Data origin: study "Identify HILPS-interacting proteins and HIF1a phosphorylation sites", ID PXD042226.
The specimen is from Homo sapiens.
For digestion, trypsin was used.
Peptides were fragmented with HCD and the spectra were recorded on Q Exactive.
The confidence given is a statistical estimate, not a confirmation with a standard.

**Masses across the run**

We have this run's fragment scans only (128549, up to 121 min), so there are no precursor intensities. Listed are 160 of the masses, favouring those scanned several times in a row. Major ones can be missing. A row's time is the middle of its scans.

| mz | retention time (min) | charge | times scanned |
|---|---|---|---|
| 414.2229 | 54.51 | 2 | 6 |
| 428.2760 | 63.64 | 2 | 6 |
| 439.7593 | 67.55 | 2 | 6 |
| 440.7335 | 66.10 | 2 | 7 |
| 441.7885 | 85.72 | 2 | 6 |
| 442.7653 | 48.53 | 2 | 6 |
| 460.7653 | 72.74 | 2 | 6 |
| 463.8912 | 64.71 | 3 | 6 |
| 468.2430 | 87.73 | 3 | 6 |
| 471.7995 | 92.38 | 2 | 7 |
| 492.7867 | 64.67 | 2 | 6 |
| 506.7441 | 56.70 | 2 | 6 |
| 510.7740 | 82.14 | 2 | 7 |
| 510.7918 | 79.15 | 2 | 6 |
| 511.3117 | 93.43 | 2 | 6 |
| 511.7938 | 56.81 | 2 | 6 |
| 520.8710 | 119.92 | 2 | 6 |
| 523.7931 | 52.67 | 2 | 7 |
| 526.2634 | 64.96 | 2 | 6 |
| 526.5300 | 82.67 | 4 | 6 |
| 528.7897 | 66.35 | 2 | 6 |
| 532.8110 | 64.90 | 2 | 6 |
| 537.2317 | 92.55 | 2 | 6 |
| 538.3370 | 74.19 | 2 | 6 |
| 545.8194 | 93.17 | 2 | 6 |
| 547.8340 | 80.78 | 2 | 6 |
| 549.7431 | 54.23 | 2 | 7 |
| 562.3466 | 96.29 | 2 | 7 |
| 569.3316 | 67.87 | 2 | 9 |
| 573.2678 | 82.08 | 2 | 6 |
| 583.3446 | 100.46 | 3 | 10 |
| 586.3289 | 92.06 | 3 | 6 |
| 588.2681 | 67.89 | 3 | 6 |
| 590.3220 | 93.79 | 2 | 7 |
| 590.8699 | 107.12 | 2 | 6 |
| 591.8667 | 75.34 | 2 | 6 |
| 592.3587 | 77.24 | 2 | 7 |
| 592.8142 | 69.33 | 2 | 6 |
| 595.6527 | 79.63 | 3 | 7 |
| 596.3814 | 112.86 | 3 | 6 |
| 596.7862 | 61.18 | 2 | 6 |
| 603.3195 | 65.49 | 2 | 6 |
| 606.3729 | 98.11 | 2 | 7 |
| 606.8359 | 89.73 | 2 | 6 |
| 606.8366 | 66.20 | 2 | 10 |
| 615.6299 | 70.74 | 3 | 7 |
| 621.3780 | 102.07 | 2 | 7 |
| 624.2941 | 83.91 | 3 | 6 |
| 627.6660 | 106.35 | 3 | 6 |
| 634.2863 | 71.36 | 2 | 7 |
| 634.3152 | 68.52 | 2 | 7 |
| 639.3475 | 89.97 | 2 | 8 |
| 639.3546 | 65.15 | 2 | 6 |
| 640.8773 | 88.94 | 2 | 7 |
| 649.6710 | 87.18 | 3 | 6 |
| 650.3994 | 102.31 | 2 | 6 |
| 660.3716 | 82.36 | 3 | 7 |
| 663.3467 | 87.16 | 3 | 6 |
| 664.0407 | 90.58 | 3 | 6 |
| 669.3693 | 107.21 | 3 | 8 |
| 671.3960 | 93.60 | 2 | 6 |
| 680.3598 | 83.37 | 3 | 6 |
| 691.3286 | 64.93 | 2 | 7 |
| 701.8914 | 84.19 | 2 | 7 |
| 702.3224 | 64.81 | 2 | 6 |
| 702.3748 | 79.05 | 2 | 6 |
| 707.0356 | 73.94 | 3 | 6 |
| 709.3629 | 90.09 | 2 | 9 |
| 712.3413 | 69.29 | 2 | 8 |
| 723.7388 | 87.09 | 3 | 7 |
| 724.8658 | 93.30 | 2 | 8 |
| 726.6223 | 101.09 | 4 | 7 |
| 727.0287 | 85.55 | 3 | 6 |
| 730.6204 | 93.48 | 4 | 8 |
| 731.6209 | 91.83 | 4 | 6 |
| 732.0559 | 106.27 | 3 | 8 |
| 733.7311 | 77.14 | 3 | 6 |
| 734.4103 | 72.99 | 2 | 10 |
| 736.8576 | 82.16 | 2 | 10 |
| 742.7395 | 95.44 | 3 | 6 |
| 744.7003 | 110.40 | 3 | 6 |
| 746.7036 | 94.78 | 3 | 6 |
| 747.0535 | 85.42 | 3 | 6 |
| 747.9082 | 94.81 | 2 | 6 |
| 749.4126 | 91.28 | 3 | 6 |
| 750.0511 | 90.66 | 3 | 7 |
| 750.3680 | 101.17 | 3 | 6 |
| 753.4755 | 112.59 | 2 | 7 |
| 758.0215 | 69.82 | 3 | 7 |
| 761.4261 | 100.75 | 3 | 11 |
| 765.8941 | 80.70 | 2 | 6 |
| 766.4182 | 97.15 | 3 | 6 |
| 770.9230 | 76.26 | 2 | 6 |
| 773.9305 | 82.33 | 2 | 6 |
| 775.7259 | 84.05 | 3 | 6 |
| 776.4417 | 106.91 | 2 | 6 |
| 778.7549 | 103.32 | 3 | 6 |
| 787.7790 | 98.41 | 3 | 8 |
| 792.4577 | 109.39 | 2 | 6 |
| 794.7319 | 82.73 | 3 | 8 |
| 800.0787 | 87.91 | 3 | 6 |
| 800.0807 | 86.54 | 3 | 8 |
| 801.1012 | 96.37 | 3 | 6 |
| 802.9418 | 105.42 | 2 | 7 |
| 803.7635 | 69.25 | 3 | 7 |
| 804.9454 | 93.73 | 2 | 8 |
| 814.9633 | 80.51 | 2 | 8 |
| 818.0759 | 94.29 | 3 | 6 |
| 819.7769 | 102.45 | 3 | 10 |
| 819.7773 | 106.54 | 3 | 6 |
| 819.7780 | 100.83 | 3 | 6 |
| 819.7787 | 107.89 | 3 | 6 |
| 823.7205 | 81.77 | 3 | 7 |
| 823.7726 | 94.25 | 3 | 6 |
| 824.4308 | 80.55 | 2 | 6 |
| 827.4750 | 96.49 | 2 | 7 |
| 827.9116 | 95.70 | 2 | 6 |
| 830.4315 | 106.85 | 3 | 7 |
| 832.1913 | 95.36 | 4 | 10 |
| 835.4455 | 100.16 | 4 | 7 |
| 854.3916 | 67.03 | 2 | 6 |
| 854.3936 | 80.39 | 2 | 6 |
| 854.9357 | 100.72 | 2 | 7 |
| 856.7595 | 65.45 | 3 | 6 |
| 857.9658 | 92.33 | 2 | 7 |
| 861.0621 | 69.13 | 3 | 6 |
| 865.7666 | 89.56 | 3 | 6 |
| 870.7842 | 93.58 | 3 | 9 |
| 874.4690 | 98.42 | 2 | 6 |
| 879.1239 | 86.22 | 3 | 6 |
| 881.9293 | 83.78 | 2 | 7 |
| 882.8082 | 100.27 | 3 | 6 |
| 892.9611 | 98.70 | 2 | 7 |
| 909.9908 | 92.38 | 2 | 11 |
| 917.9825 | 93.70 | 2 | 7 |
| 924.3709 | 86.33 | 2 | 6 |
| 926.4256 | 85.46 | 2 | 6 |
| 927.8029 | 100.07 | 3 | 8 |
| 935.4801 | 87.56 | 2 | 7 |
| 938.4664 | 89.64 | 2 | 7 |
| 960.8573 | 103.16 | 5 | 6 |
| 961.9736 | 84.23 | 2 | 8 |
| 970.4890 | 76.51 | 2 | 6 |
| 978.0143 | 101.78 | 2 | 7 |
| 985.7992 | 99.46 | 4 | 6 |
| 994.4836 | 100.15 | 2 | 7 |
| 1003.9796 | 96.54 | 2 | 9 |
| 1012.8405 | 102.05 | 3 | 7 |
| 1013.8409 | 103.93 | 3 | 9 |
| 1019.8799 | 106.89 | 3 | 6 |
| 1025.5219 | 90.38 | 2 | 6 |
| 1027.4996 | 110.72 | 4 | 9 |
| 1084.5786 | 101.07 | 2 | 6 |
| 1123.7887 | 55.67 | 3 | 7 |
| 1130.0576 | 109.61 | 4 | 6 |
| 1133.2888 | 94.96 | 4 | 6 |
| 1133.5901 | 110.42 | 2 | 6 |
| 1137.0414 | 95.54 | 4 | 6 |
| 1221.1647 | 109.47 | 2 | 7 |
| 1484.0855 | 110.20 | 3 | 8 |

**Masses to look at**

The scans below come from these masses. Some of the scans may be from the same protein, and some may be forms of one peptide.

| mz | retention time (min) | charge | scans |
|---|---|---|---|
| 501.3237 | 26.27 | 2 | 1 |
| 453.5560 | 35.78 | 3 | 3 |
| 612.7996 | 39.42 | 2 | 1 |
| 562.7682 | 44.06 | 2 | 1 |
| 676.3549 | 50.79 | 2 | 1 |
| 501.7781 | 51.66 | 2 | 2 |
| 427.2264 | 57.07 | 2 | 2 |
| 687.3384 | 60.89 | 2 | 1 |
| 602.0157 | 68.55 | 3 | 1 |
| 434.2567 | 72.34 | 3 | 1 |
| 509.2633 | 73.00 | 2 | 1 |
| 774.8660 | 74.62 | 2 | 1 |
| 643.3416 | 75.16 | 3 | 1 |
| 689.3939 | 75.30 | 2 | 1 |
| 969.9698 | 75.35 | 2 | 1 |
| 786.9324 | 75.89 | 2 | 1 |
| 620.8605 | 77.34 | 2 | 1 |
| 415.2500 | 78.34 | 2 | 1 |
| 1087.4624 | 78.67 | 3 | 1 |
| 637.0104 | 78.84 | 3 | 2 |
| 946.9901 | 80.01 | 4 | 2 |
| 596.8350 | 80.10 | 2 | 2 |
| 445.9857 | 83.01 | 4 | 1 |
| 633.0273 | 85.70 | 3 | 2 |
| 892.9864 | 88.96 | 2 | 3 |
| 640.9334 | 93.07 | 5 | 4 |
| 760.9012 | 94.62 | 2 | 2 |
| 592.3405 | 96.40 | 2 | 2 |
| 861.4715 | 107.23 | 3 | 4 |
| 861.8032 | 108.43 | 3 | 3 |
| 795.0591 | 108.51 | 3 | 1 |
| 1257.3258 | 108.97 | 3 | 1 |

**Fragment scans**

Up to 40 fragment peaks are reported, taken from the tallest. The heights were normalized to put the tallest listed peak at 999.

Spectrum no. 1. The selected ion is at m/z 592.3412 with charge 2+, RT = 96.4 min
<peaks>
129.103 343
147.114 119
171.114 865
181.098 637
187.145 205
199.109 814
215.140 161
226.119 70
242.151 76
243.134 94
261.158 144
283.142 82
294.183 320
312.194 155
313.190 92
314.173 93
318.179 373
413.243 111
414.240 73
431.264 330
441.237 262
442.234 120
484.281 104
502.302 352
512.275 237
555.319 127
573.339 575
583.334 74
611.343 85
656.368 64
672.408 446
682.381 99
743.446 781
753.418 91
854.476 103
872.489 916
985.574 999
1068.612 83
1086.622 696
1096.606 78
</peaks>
Matched peaks: y1-H2O = 129.10; y1 = 147.11; a2 = 171.11; b2-H2O = 181.10; internal TL-CO = 187.15; b2 = 199.11; internal TL = 215.14; internal AVA = 242.15; internal LE = 243.13; y2 = 261.16; b3-H2O = 294.18; b3 = 312.19; internal AVAA = 313.19; internal LEA = 314.17; y3 = 318.18; a4 = 413.24; y4-NH3 = 414.24; y4 = 431.26; b4 = 441.24; y10-H2O++ = 484.28; y5 = 502.30; b5 = 512.28; y6 = 573.34; p-H2O++ = 583.33; b6 = 611.34; y7 = 672.41; b7 = 682.38; y8 = 743.45; b8 = 753.42; y9-H2O = 854.48; y9 = 872.49; y10 = 985.57; y11-H2O = 1068.61; y11 = 1086.62
Best hit: PTLEAVAALGNK
Confidence: 0.99
Source protein: Interleukin enhancer-binding factor 2 (ILF2, Q12905)

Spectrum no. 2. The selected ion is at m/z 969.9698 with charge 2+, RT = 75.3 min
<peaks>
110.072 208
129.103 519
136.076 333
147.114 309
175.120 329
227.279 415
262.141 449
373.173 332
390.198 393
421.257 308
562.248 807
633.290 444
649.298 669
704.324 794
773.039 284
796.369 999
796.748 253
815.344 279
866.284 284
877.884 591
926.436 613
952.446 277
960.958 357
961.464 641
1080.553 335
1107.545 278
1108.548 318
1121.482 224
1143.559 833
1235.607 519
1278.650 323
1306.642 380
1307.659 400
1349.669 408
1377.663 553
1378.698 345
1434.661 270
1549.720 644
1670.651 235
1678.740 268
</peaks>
Matched peaks: y1-H2O = 129.10; y1 = 147.11; y2 = 262.14; y3-NH3 = 373.17; y3 = 390.20; y5 = 562.25; y6 = 633.29; b5 = 649.30; y7 = 704.32; b6 = 796.37; y8-NH3 = 815.34; p-H2O++ = 960.96; p-NH3++ = 961.46; b9 = 1107.55; b9 M+1 = 1108.55; y11 = 1143.56; b10 = 1235.61; a11 = 1278.65; b11 = 1306.64; b12 = 1377.66; b14 = 1549.72
Best hit: FSREEFPTLQAAGDQDK
Confidence: 0.99
Source protein: Protein PRRC2A (PRRC2A, P48634)

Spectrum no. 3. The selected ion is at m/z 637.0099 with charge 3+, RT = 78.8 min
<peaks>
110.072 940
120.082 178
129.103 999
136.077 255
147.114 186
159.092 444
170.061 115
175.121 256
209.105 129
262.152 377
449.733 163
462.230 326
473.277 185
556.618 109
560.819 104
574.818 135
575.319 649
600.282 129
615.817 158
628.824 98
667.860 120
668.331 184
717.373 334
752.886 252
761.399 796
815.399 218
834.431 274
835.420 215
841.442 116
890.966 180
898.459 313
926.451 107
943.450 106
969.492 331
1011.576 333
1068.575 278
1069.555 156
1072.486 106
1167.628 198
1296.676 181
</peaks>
Matched peaks: Imm-H = 110.07; Imm-Y = 136.08; Imm-W = 159.09; y1 = 175.12; internal AH = 209.11; y2 = 262.15; y7++ = 449.73; y4 = 462.23; y14+++ = 556.62; b10++ = 574.82; y5 = 575.32; b11++ = 667.86; y12++ = 717.37; y13++ = 752.89; y6 = 761.40; y14++ = 834.43; y15++ = 890.97; y7 = 898.46; y8 = 969.49; b9 = 1011.58; y9 = 1068.58; y10 = 1167.63; y11 = 1296.68
Best hit: KLYAHEVVAHWIAESR
Confidence: 0.99
Source protein: Acyl-CoA dehydrogenase family member 11 (ACAD11, Q709F0)

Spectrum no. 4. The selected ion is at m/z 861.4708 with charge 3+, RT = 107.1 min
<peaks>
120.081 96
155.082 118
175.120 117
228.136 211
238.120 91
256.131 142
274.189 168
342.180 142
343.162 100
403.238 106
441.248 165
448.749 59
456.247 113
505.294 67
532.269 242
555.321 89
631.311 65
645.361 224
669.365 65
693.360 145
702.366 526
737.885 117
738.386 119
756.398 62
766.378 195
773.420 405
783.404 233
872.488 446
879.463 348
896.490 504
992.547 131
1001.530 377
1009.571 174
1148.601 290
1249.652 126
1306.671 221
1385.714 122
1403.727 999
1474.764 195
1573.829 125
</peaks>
Matched peaks: Imm-F = 120.08; internal PG = 155.08; y1 = 175.12; b2 = 228.14; internal PGT-H2O = 238.12; internal PGT = 256.13; y2 = 274.19; b3 = 342.18; internal IDN = 343.16; b4 = 441.25; internal IDNL = 456.25; internal PGTFEV = 631.31; y5 = 645.36; b6 = 669.37; y12-H2O++ = 693.36; y12++ = 702.37; y13++ = 737.89; y13++ M+1 = 738.39; y6-NH3 = 756.40; b7-NH3 = 766.38; y6 = 773.42; b7 = 783.40; y7 = 872.49; b8-NH3 = 879.46; b8 = 896.49; b9-NH3 = 992.55; y8 = 1001.53; b9 = 1009.57; y9 = 1148.60; y10 = 1249.65; y11 = 1306.67; y12-H2O = 1385.71; y12 = 1403.73; y13 = 1474.76; y14 = 1573.83
Best hit: INNVIDNLIVAPGTFEVQIEEVR
Confidence: 0.99
Source protein: Interleukin enhancer-binding factor 2 (ILF2, Q12905)

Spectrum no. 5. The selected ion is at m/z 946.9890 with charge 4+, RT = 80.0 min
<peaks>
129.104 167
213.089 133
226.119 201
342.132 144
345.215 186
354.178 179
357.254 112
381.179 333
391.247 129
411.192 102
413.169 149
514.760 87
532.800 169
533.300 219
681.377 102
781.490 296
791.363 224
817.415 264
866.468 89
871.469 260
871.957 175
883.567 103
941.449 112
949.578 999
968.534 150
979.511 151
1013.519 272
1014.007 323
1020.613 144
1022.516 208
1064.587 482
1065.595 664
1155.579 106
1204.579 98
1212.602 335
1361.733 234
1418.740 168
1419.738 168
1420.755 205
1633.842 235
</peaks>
Matched peaks: y1-H2O = 129.10; internal DP = 213.09; internal QP = 226.12; internal PDE = 342.13; y3 = 357.25; internal PPAD = 381.18; y7++ = 391.25; internal PPES = 411.19; internal PDEA = 413.17; b11++ = 514.76; y13++ = 681.38; y7 = 781.49; b16++ = 817.42; y17++ = 871.47; y9 = 949.58; y19++ = 979.51; b20-H2O++ = 1013.52; b20-NH3++ = 1014.01; y10 = 1020.61; b20++ = 1022.52; b24++ = 1212.60; y13 = 1361.73; b16 = 1633.84
Best hit: NAHGHAQAGALLQVHQPPESPPADPDEAPAPVVEPLK
Confidence: 0.60
Competing matches: something unlisted (prob. 0.40)
Source protein: Obscurin-like protein 1 (OBSL1, O75147), if the peptide is right

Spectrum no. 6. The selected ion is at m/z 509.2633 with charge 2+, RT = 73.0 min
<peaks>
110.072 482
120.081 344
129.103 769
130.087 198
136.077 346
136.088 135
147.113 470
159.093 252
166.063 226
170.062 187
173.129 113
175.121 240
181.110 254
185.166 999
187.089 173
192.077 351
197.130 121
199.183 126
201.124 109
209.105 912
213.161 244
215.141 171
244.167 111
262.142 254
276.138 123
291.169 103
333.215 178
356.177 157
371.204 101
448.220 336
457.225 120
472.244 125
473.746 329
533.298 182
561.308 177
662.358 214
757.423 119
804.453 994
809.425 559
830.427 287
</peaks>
Matched peaks: Imm-H = 110.07; Imm-F = 120.08; y1-H2O = 129.10; y1-NH3 = 130.09; y1 = 147.11; Imm-W = 159.09; a2 = 181.11; internal TI-H2O = 197.13; b2 = 209.11; internal TI = 215.14; y2 = 262.14; b3 = 356.18; y3 = 448.22; b4 = 457.23; y7++ = 473.75; y4 = 561.31; y5 = 662.36; y6 = 809.43
Best hit: AHFTIWDK
Confidence: 0.99
Source protein: Large ribosomal subunit protein mL39 (MRPL39, Q9NYK5)

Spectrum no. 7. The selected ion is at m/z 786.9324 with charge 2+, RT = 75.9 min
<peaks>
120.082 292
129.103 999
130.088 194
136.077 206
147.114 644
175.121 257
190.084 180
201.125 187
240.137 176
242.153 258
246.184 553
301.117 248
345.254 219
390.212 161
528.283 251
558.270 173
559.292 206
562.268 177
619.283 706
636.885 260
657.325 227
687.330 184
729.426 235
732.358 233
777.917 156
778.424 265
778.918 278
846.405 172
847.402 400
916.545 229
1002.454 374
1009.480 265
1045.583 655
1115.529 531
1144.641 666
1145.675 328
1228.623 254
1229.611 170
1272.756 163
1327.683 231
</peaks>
Matched peaks: y1-H2O = 129.10; y1-NH3 = 130.09; y1 = 147.11; y2 = 246.18; b3 = 301.12; y3 = 345.25; b5 = 528.28; b10++ = 558.27; y11++ = 636.89; b6 = 657.33; y13++ = 729.43; p-H2O++ = 777.92; p-NH3++ = 778.42; y8 = 916.55; b9 = 1002.45; y9 = 1045.58; b10 = 1115.53; y10 = 1144.64; b11 = 1228.62; y11 = 1272.76; b12 = 1327.68
Best hit: DGQKVEESELLVVK
Confidence: 0.99
Source protein: Obscurin-like protein 1 (OBSL1, O75147)

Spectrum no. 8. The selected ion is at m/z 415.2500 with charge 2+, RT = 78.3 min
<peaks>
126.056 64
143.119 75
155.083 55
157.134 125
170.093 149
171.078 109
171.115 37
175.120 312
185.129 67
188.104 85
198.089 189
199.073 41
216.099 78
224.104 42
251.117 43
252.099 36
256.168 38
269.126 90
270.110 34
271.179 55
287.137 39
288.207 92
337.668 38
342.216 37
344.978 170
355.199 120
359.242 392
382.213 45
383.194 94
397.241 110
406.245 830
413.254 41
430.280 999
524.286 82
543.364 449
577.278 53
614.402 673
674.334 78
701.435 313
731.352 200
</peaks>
Matched peaks: internal AL-CO = 157.13; y1 = 175.12; internal AL = 185.13; a2 = 188.10; b2-H2O = 198.09; b2-NH3 = 199.07; b2 = 216.10; internal ALA = 256.17; b3-H2O = 269.13; b3-NH3 = 270.11; y2-NH3 = 271.18; b3 = 287.14; y2 = 288.21; y3-NH3 = 342.22; y3 = 359.24; b4-H2O = 382.21; b4-NH3 = 383.19; p-H2O++ = 406.25; y4-NH3 = 413.25; y4 = 430.28; b6-H2O = 524.29; y5 = 543.36; y6 = 614.40; y7 = 701.44
Best hit: QSALAAIR
Confidence: 0.99
Source protein: Interleukin enhancer-binding factor 2 (ILF2, Q12905)

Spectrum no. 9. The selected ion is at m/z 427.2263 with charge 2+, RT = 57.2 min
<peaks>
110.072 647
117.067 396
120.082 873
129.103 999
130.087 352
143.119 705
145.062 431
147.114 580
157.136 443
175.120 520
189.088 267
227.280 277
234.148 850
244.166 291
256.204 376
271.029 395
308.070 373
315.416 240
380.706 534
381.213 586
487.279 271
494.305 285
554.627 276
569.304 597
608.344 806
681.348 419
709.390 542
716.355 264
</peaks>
Matched peaks: a2 = 117.07; Imm-F = 120.08; y1-H2O = 129.10; y1-NH3 = 130.09; b2 = 145.06; y1 = 147.11; internal ST = 189.09; y2 = 234.15; y3 = 381.21; y4 = 494.31; y5 = 608.34; y6 = 709.39
Best hit: GSTNLFSK
Confidence: 0.99
Source protein: MAP/microtubule affinity-regulating kinase 3 (MARK3, P27448)

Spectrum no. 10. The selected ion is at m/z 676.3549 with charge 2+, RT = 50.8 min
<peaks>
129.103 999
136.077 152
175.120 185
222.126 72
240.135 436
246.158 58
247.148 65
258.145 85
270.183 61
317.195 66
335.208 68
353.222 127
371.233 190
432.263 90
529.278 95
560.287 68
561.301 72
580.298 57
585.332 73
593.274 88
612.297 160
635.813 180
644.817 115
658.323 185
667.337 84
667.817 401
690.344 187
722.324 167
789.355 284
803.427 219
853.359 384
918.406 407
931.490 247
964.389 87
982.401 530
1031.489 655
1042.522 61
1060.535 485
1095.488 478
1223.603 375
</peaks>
Matched peaks: Imm-Y = 136.08; y1 = 175.12; y4 = 432.26; y5 = 561.30; b10-H2O++ = 580.30; y10++ = 612.30; p-H2O++ = 667.34; y6 = 690.34; y7 = 803.43; y8 = 931.49; y9-H2O = 1042.52; y9 = 1060.54; y10 = 1223.60
Best hit: KYEQIEEGTVR
Confidence: 0.90
Source protein: Obscurin-like protein 1 (OBSL1, O75147)
Probable second peptide in the scan: EKLEMEM[+15.9949]EAAR [z=2] - y2 = 246.16; b2 = 258.15; y3 = 317.20; b3 = 371.23; y5 = 593.27; y7 = 853.36; y8 = 982.40; y9 = 1095.49

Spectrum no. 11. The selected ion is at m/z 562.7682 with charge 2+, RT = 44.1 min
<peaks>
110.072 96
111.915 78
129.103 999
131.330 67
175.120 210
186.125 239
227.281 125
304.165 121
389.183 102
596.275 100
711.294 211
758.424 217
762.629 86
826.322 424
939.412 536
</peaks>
Matched peaks: y1 = 175.12; b2 = 186.13; y2 = 304.17; y4 = 596.28; y5 = 711.29; y6 = 826.32; y7 = 939.41
Best hit: GKLDDYQ[+0.9840]ER
Confidence: 0.98
Source protein: Caprin-1 (CAPRIN1, Q14444)

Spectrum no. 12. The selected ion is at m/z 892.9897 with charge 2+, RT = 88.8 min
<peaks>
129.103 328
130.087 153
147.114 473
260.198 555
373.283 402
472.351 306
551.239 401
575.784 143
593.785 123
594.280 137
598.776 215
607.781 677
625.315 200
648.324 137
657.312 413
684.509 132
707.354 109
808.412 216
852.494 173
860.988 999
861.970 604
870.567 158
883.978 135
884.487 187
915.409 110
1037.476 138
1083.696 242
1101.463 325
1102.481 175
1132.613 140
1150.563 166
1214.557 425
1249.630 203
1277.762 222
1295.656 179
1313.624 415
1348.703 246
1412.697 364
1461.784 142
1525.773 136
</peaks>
Matched peaks: y1-H2O = 129.10; y1-NH3 = 130.09; y1 = 147.11; y2 = 260.20; y3 = 373.28; y4 = 472.35; b11++ = 551.24; b12-H2O++ = 598.78; b12++ = 607.78; b13++ = 657.31; y6 = 684.51; p-CH4SO++ = 860.99; y8 = 870.57; p-H2O++ = 883.98; p-NH3++ = 884.49; b9 = 915.41; b11-CH4SO = 1037.48; y10 = 1083.70; b11 = 1101.46; b12-CH4SO = 1150.56; b12 = 1214.56; b13-CH4SO = 1249.63; y12 = 1277.76; b13 = 1313.62; b14-CH4SO = 1348.70; b14 = 1412.70; b15-CH4SO = 1461.78; b15 = 1525.77
Best hit: GTM[+15.9949]TTGHNVADLVVILK
Confidence: 0.99
Source protein: Interleukin enhancer-binding factor 2 (ILF2, Q12905)

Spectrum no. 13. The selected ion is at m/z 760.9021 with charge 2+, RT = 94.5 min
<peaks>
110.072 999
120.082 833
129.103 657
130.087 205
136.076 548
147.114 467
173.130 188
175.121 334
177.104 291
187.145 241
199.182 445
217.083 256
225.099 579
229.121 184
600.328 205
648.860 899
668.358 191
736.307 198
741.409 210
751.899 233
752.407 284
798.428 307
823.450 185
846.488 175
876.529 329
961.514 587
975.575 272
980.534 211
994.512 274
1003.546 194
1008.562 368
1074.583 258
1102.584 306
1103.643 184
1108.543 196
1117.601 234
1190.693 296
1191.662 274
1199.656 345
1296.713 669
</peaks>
Matched peaks: Imm-H = 110.07; Imm-F = 120.08; y1-H2O = 129.10; y1-NH3 = 130.09; y1 = 147.11; b2 = 225.10; y11++ = 600.33; y12++ = 648.86; p-H2O++ = 751.90; p-H2O++ M+1 = 752.41; y10 = 1102.58; y11 = 1199.66; y12 = 1296.71
Best hit: HSPPGPPILAEMFK
Confidence: 0.90
Source protein: Obscurin-like protein 1 (OBSL1, O75147)

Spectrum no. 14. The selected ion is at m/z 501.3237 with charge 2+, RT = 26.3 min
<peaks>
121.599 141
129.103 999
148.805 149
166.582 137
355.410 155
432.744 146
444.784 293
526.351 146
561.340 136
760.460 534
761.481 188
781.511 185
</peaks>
Matched peaks: y1-H2O = 129.10; y7 = 760.46
Best hit: KLLSLTQAK
Confidence: 0.60
Competing matches: something unlisted (prob. 0.40)
Source protein: Ribosome-binding protein 1 (RRBP1, Q9P2E9), if the peptide is right

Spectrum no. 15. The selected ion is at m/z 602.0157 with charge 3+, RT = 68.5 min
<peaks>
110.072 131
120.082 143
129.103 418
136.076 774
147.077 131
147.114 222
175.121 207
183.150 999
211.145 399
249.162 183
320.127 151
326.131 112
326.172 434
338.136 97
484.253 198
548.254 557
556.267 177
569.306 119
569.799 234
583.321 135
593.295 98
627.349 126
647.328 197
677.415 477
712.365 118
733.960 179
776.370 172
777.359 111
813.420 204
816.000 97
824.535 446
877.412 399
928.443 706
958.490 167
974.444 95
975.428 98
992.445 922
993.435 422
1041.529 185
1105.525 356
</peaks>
Matched peaks: y1-H2O = 129.10; Imm-Y = 136.08; a2 = 147.08; y1 = 147.11; b3-H2O = 320.13; b3 = 338.14; b6 = 593.30; y13++ = 677.42; y14++ = 733.96; y7 = 824.54
Best hit: SSYIAASTAKPPKEILK
Confidence: 0.90
Source protein: tRNA (guanine(27)-N(2))-dimethyltransferase (TRMT1L, Q7Z2T5)

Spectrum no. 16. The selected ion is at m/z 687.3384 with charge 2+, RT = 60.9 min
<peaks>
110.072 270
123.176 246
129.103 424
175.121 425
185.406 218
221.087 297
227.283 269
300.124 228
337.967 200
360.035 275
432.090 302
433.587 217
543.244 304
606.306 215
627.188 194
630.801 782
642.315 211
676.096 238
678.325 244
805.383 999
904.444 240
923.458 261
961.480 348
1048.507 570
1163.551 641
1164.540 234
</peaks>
Matched peaks: Imm-H = 110.07; y1 = 175.12; internal PDS = 300.12; y4 = 543.24; y11++ = 630.80; y5 = 642.32; p-H2O++ = 678.33; y6 = 805.38; y7 = 904.44; y8 = 961.48; y9 = 1048.51; y10 = 1163.55
Best hit: LPDSGVYVC[+57.0215]HAR
Confidence: 0.99
Source protein: Obscurin-like protein 1 (OBSL1, O75147)

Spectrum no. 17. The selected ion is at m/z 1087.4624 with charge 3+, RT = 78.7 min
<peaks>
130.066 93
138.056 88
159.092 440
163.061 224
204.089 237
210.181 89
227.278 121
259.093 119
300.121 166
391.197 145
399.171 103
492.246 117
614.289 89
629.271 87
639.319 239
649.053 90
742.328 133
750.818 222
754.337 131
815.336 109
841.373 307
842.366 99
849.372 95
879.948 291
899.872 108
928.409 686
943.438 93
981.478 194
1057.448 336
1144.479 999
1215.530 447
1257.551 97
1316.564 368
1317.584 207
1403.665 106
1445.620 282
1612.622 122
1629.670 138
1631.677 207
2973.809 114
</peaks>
Matched peaks: Imm-W = 159.09; internal EE = 259.09; b3 = 300.12; y3 = 391.20; y4 = 492.25; b6 = 614.29; y5 = 639.32; b7 = 742.33; y6 = 754.34; y7 = 841.37; y8 = 928.41; b9 = 943.44; y9 = 1057.45; y10 = 1144.48; y11 = 1215.53; b12 = 1257.55; y12 = 1316.56; y13 = 1445.62; b15-NH3 = 1612.62; b15 = 1629.67; y14 = 1631.68
Best hit: SPDLSNQNSDQANEEWETASESSDFTSER
Confidence: 0.90
Source protein: Protein PRRC2A (PRRC2A, P48634)

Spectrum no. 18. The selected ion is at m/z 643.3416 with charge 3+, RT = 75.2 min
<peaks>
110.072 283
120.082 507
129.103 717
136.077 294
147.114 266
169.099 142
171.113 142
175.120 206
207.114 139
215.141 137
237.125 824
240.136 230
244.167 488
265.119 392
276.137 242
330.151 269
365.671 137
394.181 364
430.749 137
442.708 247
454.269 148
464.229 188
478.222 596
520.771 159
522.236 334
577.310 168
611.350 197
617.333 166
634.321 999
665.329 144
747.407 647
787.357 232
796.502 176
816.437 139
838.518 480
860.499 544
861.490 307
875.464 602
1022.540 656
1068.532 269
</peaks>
Matched peaks: Imm-H = 110.07; y1-H2O = 129.10; Imm-Y = 136.08; y1 = 147.11; y2 = 244.17; b5++ = 330.15; b6++ = 365.67; b7++ = 394.18; y8++ = 430.75; b8++ = 442.71; internal PSVVA = 454.27; b9++ = 478.22; b4 = 522.24; internal PSVVAY = 617.33; b7 = 787.36; y8 = 860.50; b10 = 1068.53
Best hit: RYSDHAGPAIPSVVAYPK
Confidence: 0.99
Source protein: MAP/microtubule affinity-regulating kinase 3 (MARK3, P27448)

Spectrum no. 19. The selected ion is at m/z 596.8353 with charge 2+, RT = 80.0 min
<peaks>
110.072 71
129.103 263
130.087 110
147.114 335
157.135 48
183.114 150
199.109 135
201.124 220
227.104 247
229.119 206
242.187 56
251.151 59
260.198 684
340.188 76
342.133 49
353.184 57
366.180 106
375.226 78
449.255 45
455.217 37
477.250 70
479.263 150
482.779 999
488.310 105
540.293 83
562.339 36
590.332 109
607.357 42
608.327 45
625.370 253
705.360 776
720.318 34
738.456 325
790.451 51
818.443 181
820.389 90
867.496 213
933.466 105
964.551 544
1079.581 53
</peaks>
Matched peaks: Imm-H = 110.07; y1-H2O = 129.10; y1-NH3 = 130.09; y1 = 147.11; internal PE-CO = 199.11; a2 = 201.12; internal PE = 227.10; b2 = 229.12; y2-H2O = 242.19; internal LH = 251.15; y2 = 260.20; internal PEL = 340.19; internal DPE = 342.13; b6++ = 353.18; internal HLD = 366.18; y3 = 375.23; b4 = 455.22; internal PELH = 477.25; internal LHLD = 479.26; y8++ = 482.78; y4 = 488.31; y9++ = 540.29; internal PELHL = 590.33; y5-H2O = 607.36; y5 = 625.37; b6 = 705.36; y6 = 738.46; a7 = 790.45; b7 = 818.44; y7 = 867.50; b8 = 933.47; y8 = 964.55; y9 = 1079.58
Best hit: LDPELHLDIK
Confidence: 0.99
Source protein: Interleukin enhancer-binding factor 2 (ILF2, Q12905)

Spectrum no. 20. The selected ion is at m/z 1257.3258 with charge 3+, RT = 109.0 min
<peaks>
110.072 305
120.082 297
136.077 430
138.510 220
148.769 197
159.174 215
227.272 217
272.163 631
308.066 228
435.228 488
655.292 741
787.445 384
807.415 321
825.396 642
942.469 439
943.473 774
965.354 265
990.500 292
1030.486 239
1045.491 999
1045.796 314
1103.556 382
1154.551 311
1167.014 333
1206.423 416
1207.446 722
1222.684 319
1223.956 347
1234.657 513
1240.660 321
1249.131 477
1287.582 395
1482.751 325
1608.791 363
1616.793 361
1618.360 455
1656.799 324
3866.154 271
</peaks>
Matched peaks: Imm-H = 110.07; Imm-Y = 136.08; b3 = 272.16; b4 = 435.23; y6 = 655.29; b8-H2O = 787.45; y8 = 825.40; y10 = 1045.49; y27++ = 1482.75; y15 = 1616.79
Best hit: SAIYVATVETLAQLHSLNIQSLQ[+0.9840]LEGYGIGAGYC[+57.0215]K as its M+1 isotope
Confidence: 0.30
Competing matches: SAIYVATVETLAQLHSLNIQSLQLEGYGIGAGYC[+57.0215]K as its M+2 isotope (prob. 0.15); SAIYVATVETLAQLHSLN[+0.9840]IQSLQLEGYGIGAGYC[+57.0215]K as its M+1 isotope (prob. 0.10); something unlisted (prob. 0.45)
Deamidation and a 13C precursor both add about 1 Da.
Source protein: Acyl-CoA dehydrogenase family member 11 (ACAD11, Q709F0), if the peptide is right

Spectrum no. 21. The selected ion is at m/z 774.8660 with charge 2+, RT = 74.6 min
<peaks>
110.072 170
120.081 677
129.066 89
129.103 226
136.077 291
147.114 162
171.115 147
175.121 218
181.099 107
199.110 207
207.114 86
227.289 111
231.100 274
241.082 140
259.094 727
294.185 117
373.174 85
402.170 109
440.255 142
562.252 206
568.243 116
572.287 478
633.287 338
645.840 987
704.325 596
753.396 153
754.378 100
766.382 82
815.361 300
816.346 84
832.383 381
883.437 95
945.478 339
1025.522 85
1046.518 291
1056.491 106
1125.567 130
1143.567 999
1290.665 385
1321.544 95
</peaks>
Relative to scan 2, the neutral mass is about 390.21 Da lighter. The peaks in common include scan 2's y1, y5, y6, y7 and y11. Shifted by that mass: scan 2's b5 to 259.09 (b2 here).
Matched peaks: Imm-F = 120.08; internal AG = 129.07; y1-H2O = 129.10; y1 = 147.11; internal PT-CO = 171.12; internal PT-H2O = 181.10; internal PT = 199.11; a2 = 231.10; b2-H2O = 241.08; b2 = 259.09; y3-NH3 = 373.17; internal PTLQ = 440.26; y5 = 562.25; y11++ = 572.29; y6 = 633.29; y7 = 704.33; y8-NH3 = 815.36; y8 = 832.38; y10 = 1046.52; y11-H2O = 1125.57; y11 = 1143.57
Best hit: EEFPTLQAAGDQDK
Confidence: 0.99
Source protein: Protein PRRC2A (PRRC2A, P48634)

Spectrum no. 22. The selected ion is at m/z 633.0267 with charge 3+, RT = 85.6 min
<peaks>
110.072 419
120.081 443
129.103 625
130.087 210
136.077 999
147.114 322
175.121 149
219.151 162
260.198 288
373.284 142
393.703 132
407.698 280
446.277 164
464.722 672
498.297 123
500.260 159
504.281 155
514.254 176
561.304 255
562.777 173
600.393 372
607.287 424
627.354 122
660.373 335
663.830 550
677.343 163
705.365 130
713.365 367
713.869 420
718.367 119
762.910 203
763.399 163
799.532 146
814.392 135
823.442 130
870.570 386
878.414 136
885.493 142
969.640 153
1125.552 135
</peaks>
Relative to scan 12, the neutral mass is about 112.09 Da heavier. The peaks in common include that scan's y1, y2, y3 and y8. Moved by the same mass, divided by the ion's charge: scan 12's b11++ to 607.29 (b12++ here), b12++ to 663.83 (b13++ here), b13++ to 713.37 (b14++ here).
Matched peaks: Imm-H = 110.07; y1-H2O = 129.10; y1-NH3 = 130.09; y1 = 147.11; y2 = 260.20; y3 = 373.28; b8++ = 407.70; b9++ = 464.72; b10++ = 514.25; b12++ = 607.29; p-NH3+++ = 627.35; b13++ = 663.83; b14++ = 713.37; b14++ M+1 = 713.87; y7 = 799.53; b8 = 814.39; y8 = 870.57; y9 = 969.64
Best hit: KGTMTTGHNVADLVVILK
Confidence: 0.99
Source protein: Interleukin enhancer-binding factor 2 (ILF2, Q12905)

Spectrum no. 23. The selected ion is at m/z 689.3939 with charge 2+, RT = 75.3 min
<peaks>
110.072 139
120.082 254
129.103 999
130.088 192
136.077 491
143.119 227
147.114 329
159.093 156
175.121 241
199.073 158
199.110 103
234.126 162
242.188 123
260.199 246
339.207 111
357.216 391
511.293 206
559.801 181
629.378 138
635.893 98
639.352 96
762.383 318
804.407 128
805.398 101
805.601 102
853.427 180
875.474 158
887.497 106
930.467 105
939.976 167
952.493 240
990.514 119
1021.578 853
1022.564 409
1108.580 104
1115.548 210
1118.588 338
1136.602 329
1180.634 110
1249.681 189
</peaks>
Matched peaks: Imm-H = 110.07; y1-H2O = 129.10; y1-NH3 = 130.09; y1 = 147.11; b2 = 242.19; y2 = 260.20; b3-H2O = 339.21; b3 = 357.22; y8++ = 511.29; b9++ = 559.80; internal PELH[+57.0215]LD = 762.38; y8 = 1021.58; b9 = 1118.59; y9 = 1136.60; y10 = 1249.68
Best hit: KLDPELH[+57.0215]LDIK
Confidence: 0.40
Competing matches: KLDPE[+57.0215]LHLDIK (prob. 0.20); KLDPELHLD[+57.0215]IK (prob. 0.10); something unlisted (prob. 0.30)
These differ only in where the modification sits.
Source protein: Interleukin enhancer-binding factor 2 (ILF2, Q12905), if the peptide is right

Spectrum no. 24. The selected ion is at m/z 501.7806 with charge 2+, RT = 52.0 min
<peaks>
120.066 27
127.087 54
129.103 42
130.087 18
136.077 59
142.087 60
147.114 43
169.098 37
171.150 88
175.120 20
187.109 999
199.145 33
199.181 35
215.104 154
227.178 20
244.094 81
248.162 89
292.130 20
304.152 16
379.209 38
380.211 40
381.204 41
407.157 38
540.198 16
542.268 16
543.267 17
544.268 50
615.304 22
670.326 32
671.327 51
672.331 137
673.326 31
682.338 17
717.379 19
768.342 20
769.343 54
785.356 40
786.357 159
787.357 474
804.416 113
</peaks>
Matched peaks: y1-H2O = 129.10; y1-NH3 = 130.09; y1 = 147.11; a2 = 171.15; b2 = 199.15; y7 = 717.38; y8 = 804.42
Best hit: VVSGAEAELK
Confidence: 0.90
Source protein: Obscurin-like protein 1 (OBSL1, O75147)

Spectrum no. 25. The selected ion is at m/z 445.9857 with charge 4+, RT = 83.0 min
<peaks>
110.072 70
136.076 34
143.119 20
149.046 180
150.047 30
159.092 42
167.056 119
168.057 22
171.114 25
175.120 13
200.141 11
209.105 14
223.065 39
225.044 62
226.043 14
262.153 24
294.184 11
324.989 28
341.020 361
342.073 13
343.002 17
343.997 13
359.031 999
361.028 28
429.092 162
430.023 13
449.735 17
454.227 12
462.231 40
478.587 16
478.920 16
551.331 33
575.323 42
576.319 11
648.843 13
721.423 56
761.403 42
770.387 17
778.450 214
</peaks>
Against scan 3, the neutral mass is about 128.09 Da lighter. Recurring here: that scan's y1, y2, y4, y5, y6 and y7++.
Matched peaks: Imm-H = 110.07; Imm-Y = 136.08; Imm-W = 159.09; y1 = 175.12; y2 = 262.15; y7++ = 449.74; y4 = 462.23; y12+++ = 478.59; y12+++ M+1 = 478.92; y5 = 575.32; y11++ = 648.84; y6 = 761.40
Best hit: LYAHEVVAHWIAESR
Confidence: 0.90
Source protein: Acyl-CoA dehydrogenase family member 11 (ACAD11, Q709F0)

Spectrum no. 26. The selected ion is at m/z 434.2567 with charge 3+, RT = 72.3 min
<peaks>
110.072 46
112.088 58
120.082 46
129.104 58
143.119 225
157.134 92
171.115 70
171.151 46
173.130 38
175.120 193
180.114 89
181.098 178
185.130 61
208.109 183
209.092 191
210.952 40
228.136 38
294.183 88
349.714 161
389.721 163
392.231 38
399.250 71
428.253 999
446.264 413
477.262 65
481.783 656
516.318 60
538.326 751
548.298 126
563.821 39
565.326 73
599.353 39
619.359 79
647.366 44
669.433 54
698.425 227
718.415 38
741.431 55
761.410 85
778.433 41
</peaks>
Matched peaks: Imm-R-NH3 = 112.09; internal VA-CO = 143.12; internal LA-CO = 157.13; internal VA = 171.12; y1 = 175.12; internal LA = 185.13; b2-H2O = 208.11; b2-NH3 = 209.09; internal LN = 228.14; y6++ = 389.72; b4-H2O = 392.23; p-H2O+++ = 428.25; y7++ = 446.26; y3-NH3 = 477.26; y8++ = 481.78; y9++ = 538.33; y4-NH3 = 548.30; b10++ = 563.82; y4 = 565.33; b6-H2O = 619.36; y5-NH3 = 647.37; y6-NH3 = 761.41; y6 = 778.43
Best hit: QPLALNVAYRR
Confidence: 0.99
Source protein: Interleukin enhancer-binding factor 2 (ILF2, Q12905)

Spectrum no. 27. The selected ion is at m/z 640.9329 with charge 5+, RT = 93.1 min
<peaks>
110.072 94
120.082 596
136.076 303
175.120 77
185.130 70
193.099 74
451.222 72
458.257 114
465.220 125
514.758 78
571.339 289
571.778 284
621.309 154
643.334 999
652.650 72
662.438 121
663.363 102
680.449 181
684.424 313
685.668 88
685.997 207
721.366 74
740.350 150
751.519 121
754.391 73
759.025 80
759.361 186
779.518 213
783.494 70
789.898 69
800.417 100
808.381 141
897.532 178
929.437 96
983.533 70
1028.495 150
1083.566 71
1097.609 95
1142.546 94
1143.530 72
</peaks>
Matched peaks: Imm-H = 110.07; Imm-F = 120.08; Imm-Y = 136.08; y1 = 175.12; b6-H2O = 662.44; y5 = 663.36; b6 = 680.45; y17+++ = 685.67; y17+++ M+1 = 686.00; a7 = 751.52; y19+++ = 759.03; y19+++ M+1 = 759.36; b7 = 779.52; y6 = 800.42
Best hit: IIRPLSVFGYTDNFHGGHFEIHFNQVR
Confidence: 0.90
Source protein: Acyl-CoA dehydrogenase family member 11 (ACAD11, Q709F0)

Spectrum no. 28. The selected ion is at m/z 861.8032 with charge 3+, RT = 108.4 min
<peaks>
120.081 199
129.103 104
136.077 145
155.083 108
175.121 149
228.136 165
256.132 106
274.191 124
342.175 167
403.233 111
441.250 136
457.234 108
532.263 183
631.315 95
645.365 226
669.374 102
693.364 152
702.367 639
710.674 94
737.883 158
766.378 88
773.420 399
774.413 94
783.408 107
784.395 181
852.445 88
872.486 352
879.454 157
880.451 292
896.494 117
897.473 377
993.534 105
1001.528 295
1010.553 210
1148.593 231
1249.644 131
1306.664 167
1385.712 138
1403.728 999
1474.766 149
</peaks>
Against scan 4, the neutral mass is about 1.00 Da heavier. The peaks in common include that scan's y8, y9, y10, y11, y12, y12++, y13 and y13++. Moved by the same mass: scan 4's b7 to 784.40, b8 to 897.47, b9 to 1010.55.
Matched peaks: Imm-F = 120.08; internal PG = 155.08; y1 = 175.12; b2 = 228.14; internal PGT = 256.13; y2 = 274.19; b3 = 342.18; y3 = 403.23; b4 = 441.25; internal IDN[+0.9840]L = 457.23; y4 = 532.26; internal PGTFEV = 631.32; y5 = 645.37; y12-H2O++ = 693.36; y12++ = 702.37; y13++ = 737.88; b7-H2O = 766.38; y6 = 773.42; b7 = 784.40; y7 = 872.49; b8-H2O = 879.45; b8-NH3 = 880.45; b8 = 897.47; b9-NH3 = 993.53; y8 = 1001.53; b9 = 1010.55; y9 = 1148.59; y10 = 1249.64; y11 = 1306.66; y12-H2O = 1385.71; y12 = 1403.73; y13 = 1474.77
Best hit: INNVIDN[+0.9840]LIVAPGTFEVQIEEVR
Confidence: 0.85
Competing matches: something unlisted (prob. 0.15)
Source protein: Interleukin enhancer-binding factor 2 (ILF2, Q12905)

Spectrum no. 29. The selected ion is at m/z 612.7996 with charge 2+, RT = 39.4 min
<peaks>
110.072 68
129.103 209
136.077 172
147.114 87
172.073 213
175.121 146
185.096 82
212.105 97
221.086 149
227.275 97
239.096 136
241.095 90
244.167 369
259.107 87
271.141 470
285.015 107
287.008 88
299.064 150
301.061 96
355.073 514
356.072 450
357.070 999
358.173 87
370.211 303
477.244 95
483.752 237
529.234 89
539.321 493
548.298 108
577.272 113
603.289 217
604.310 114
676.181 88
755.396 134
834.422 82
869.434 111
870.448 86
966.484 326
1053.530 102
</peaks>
Matched peaks: y1-H2O = 129.10; y1 = 147.11; b2 = 172.07; b3-H2O = 241.10; y2 = 244.17; b3 = 259.11; y9++ = 483.75; y5 = 539.32; y7 = 755.40; y8 = 869.43; y9 = 966.48; y10 = 1053.53
Best hit: GNSPNSEPPTPK
Confidence: 0.99
Source protein: Protein PRRC2A (PRRC2A, P48634)

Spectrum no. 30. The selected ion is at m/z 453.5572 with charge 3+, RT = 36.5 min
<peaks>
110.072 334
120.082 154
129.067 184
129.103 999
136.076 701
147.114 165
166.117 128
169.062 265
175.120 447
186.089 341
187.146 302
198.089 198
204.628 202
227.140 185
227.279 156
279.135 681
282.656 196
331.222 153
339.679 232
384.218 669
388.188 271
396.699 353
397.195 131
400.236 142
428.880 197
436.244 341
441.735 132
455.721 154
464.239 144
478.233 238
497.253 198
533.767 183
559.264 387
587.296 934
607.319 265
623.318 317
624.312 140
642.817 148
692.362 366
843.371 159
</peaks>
Matched peaks: Imm-H = 110.07; Imm-Y = 136.08; y2++ = 166.12; b2-NH3 = 169.06; y1 = 175.12; b2 = 186.09; y2 = 331.22; y6++ = 384.22; y7++ = 441.74; y8-NH3++ = 497.25; y9++ = 587.30; y10-NH3++ = 642.82
Best hit: GQYQDHAIDRR
Confidence: 0.65
Competing matches: something unlisted (prob. 0.35)
Source protein: Scaffold attachment factor B2 (SAFB2, Q14151), if the peptide is right

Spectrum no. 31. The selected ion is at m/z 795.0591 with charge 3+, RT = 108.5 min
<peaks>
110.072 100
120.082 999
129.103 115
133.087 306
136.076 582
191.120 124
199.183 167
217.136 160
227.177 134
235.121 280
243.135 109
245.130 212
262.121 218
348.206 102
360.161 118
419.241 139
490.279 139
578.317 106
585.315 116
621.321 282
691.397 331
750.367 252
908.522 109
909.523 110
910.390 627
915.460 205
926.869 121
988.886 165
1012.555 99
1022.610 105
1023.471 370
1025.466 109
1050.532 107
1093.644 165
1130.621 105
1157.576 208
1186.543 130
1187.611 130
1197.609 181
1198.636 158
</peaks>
Matched peaks: Imm-H = 110.07; Imm-F = 120.08; Imm-Y = 136.08; a2 = 217.14; internal PH = 235.12; b2 = 245.13; internal PHI = 348.21; y3 = 419.24; y4 = 490.28; b5 = 578.32; y5 = 621.32; b6 = 691.40; y6 = 750.37; y7 = 910.39; y8 = 1023.47; b9 = 1050.53; y9 = 1186.54; b10 = 1197.61
Best hit: PFVPHIPFDFYLC[+57.0215]EMAFPR
Confidence: 0.99
Source protein: Interleukin enhancer-binding factor 2 (ILF2, Q12905)

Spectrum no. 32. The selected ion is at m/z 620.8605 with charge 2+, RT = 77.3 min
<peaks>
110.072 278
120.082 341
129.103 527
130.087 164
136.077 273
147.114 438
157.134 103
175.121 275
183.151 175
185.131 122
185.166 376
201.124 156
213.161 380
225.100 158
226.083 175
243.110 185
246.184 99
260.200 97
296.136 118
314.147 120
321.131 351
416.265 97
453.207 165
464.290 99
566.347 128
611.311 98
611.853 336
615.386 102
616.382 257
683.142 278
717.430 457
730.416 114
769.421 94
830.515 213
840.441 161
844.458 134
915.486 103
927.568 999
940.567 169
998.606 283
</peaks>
Matched peaks: y1 = 175.12; internal SI = 201.12; b2-H2O = 225.10; b2-NH3 = 226.08; b2 = 243.11; b3-H2O = 296.14; b3 = 314.15; y3 = 416.27; y8++ = 464.29; p-H2O++ = 611.85; y5 = 616.38; y6 = 717.43; y7 = 830.52; y8 = 927.57; y9 = 998.61
Best hit: QNAPLTSIQIR
Confidence: 0.99
Source protein: Protein NEDD1 (NEDD1, Q8NHV4)

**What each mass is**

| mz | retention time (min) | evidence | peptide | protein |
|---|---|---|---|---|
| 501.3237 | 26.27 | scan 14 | KLLSLTQAK (uncertain) | RRBP1, if the peptide is right |
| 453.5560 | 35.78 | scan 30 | GQYQDHAIDRR (uncertain) | SAFB2, if the peptide is right |
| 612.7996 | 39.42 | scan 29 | GNSPNSEPPTPK | PRRC2A |
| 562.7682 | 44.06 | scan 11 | GKLDDYQ[+0.9840]ER | CAPRIN1 |
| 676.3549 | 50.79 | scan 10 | KYEQIEEGTVR | OBSL1 |
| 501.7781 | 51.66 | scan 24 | VVSGAEAELK | OBSL1 |
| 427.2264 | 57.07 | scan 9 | GSTNLFSK | MARK3 |
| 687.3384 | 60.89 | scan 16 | LPDSGVYVC[+57.0215]HAR | OBSL1 |
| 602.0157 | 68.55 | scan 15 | SSYIAASTAKPPKEILK | TRMT1L |
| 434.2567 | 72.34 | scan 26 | QPLALNVAYRR | ILF2 |
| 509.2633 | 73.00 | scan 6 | AHFTIWDK | MRPL39 |
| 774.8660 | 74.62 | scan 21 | EEFPTLQAAGDQDK | PRRC2A |
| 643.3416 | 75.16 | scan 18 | RYSDHAGPAIPSVVAYPK | MARK3 |
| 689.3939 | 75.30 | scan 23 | KLDPELH[+57.0215]LDIK (only a guess) | ILF2, if the peptide is right |
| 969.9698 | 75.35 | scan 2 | FSREEFPTLQAAGDQDK | PRRC2A |
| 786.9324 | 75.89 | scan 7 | DGQKVEESELLVVK | OBSL1 |
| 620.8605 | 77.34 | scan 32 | QNAPLTSIQIR | NEDD1 |
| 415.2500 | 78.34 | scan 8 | QSALAAIR | ILF2 |
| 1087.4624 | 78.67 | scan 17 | SPDLSNQNSDQANEEWETASESSDFTSER | PRRC2A |
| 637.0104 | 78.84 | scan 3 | KLYAHEVVAHWIAESR | ACAD11 |
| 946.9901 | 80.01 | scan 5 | NAHGHAQAGALLQVHQPPESPPADPDEAPAPVVEPLK (uncertain) | OBSL1, if the peptide is right |
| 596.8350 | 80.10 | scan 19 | LDPELHLDIK | ILF2 |
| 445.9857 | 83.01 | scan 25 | LYAHEVVAHWIAESR | ACAD11 |
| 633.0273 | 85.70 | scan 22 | KGTMTTGHNVADLVVILK | ILF2 |
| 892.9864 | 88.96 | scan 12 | GTM[+15.9949]TTGHNVADLVVILK | ILF2 |
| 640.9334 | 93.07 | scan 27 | IIRPLSVFGYTDNFHGGHFEIHFNQVR | ACAD11 |
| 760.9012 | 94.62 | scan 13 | HSPPGPPILAEMFK | OBSL1 |
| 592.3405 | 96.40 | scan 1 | PTLEAVAALGNK | ILF2 |
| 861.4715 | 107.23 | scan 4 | INNVIDNLIVAPGTFEVQIEEVR | ILF2 |
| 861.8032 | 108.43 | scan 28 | INNVIDN[+0.9840]LIVAPGTFEVQIEEVR | ILF2 |
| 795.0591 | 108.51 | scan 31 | PFVPHIPFDFYLC[+57.0215]EMAFPR | ILF2 |
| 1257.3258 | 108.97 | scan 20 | SAIYVATVETLAQLHSLNIQSLQ[+0.9840]LEGYGIGAGYC[+57.0215]K as its M+1 isotope (only a guess) | ACAD11, if the peptide is right |

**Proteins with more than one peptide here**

- Scans 1, 4, 8, 12, 19, 22, 26, 28 and 31: 8 peptides of Interleukin enhancer-binding factor 2 (ILF2, Q12905). These scans cover residues 25-43, 81-103, 110-127, 130-141, 187-196, 199-206 and 260-270 of its 390 residues. Scan 23 may belong here too.
- Scans 2, 17, 21 and 29: 4 peptides of Protein PRRC2A (PRRC2A, P48634). These scans cover residues 165-181, 378-389 and 1306-1334 of its 2157 residues.
- Scans 3, 25 and 27: 3 peptides of Acyl-CoA dehydrogenase family member 11 (ACAD11, Q709F0). These scans cover residues 581-607 and 663-678 of its 780 residues. Scan 20 may belong here too.
- Scans 7, 10, 13, 16 and 24: 5 peptides of Obscurin-like protein 1 (OBSL1, O75147). These scans cover residues 23-32, 201-212, 385-395, 515-528 and 752-765 of its 1896 residues. Scan 5 may belong here too.
- Scans 9 and 18: 2 peptides of MAP/microtubule affinity-regulating kinase 3 (MARK3, P27448). These scans cover residues 417-434 and 600-607 of its 753 residues.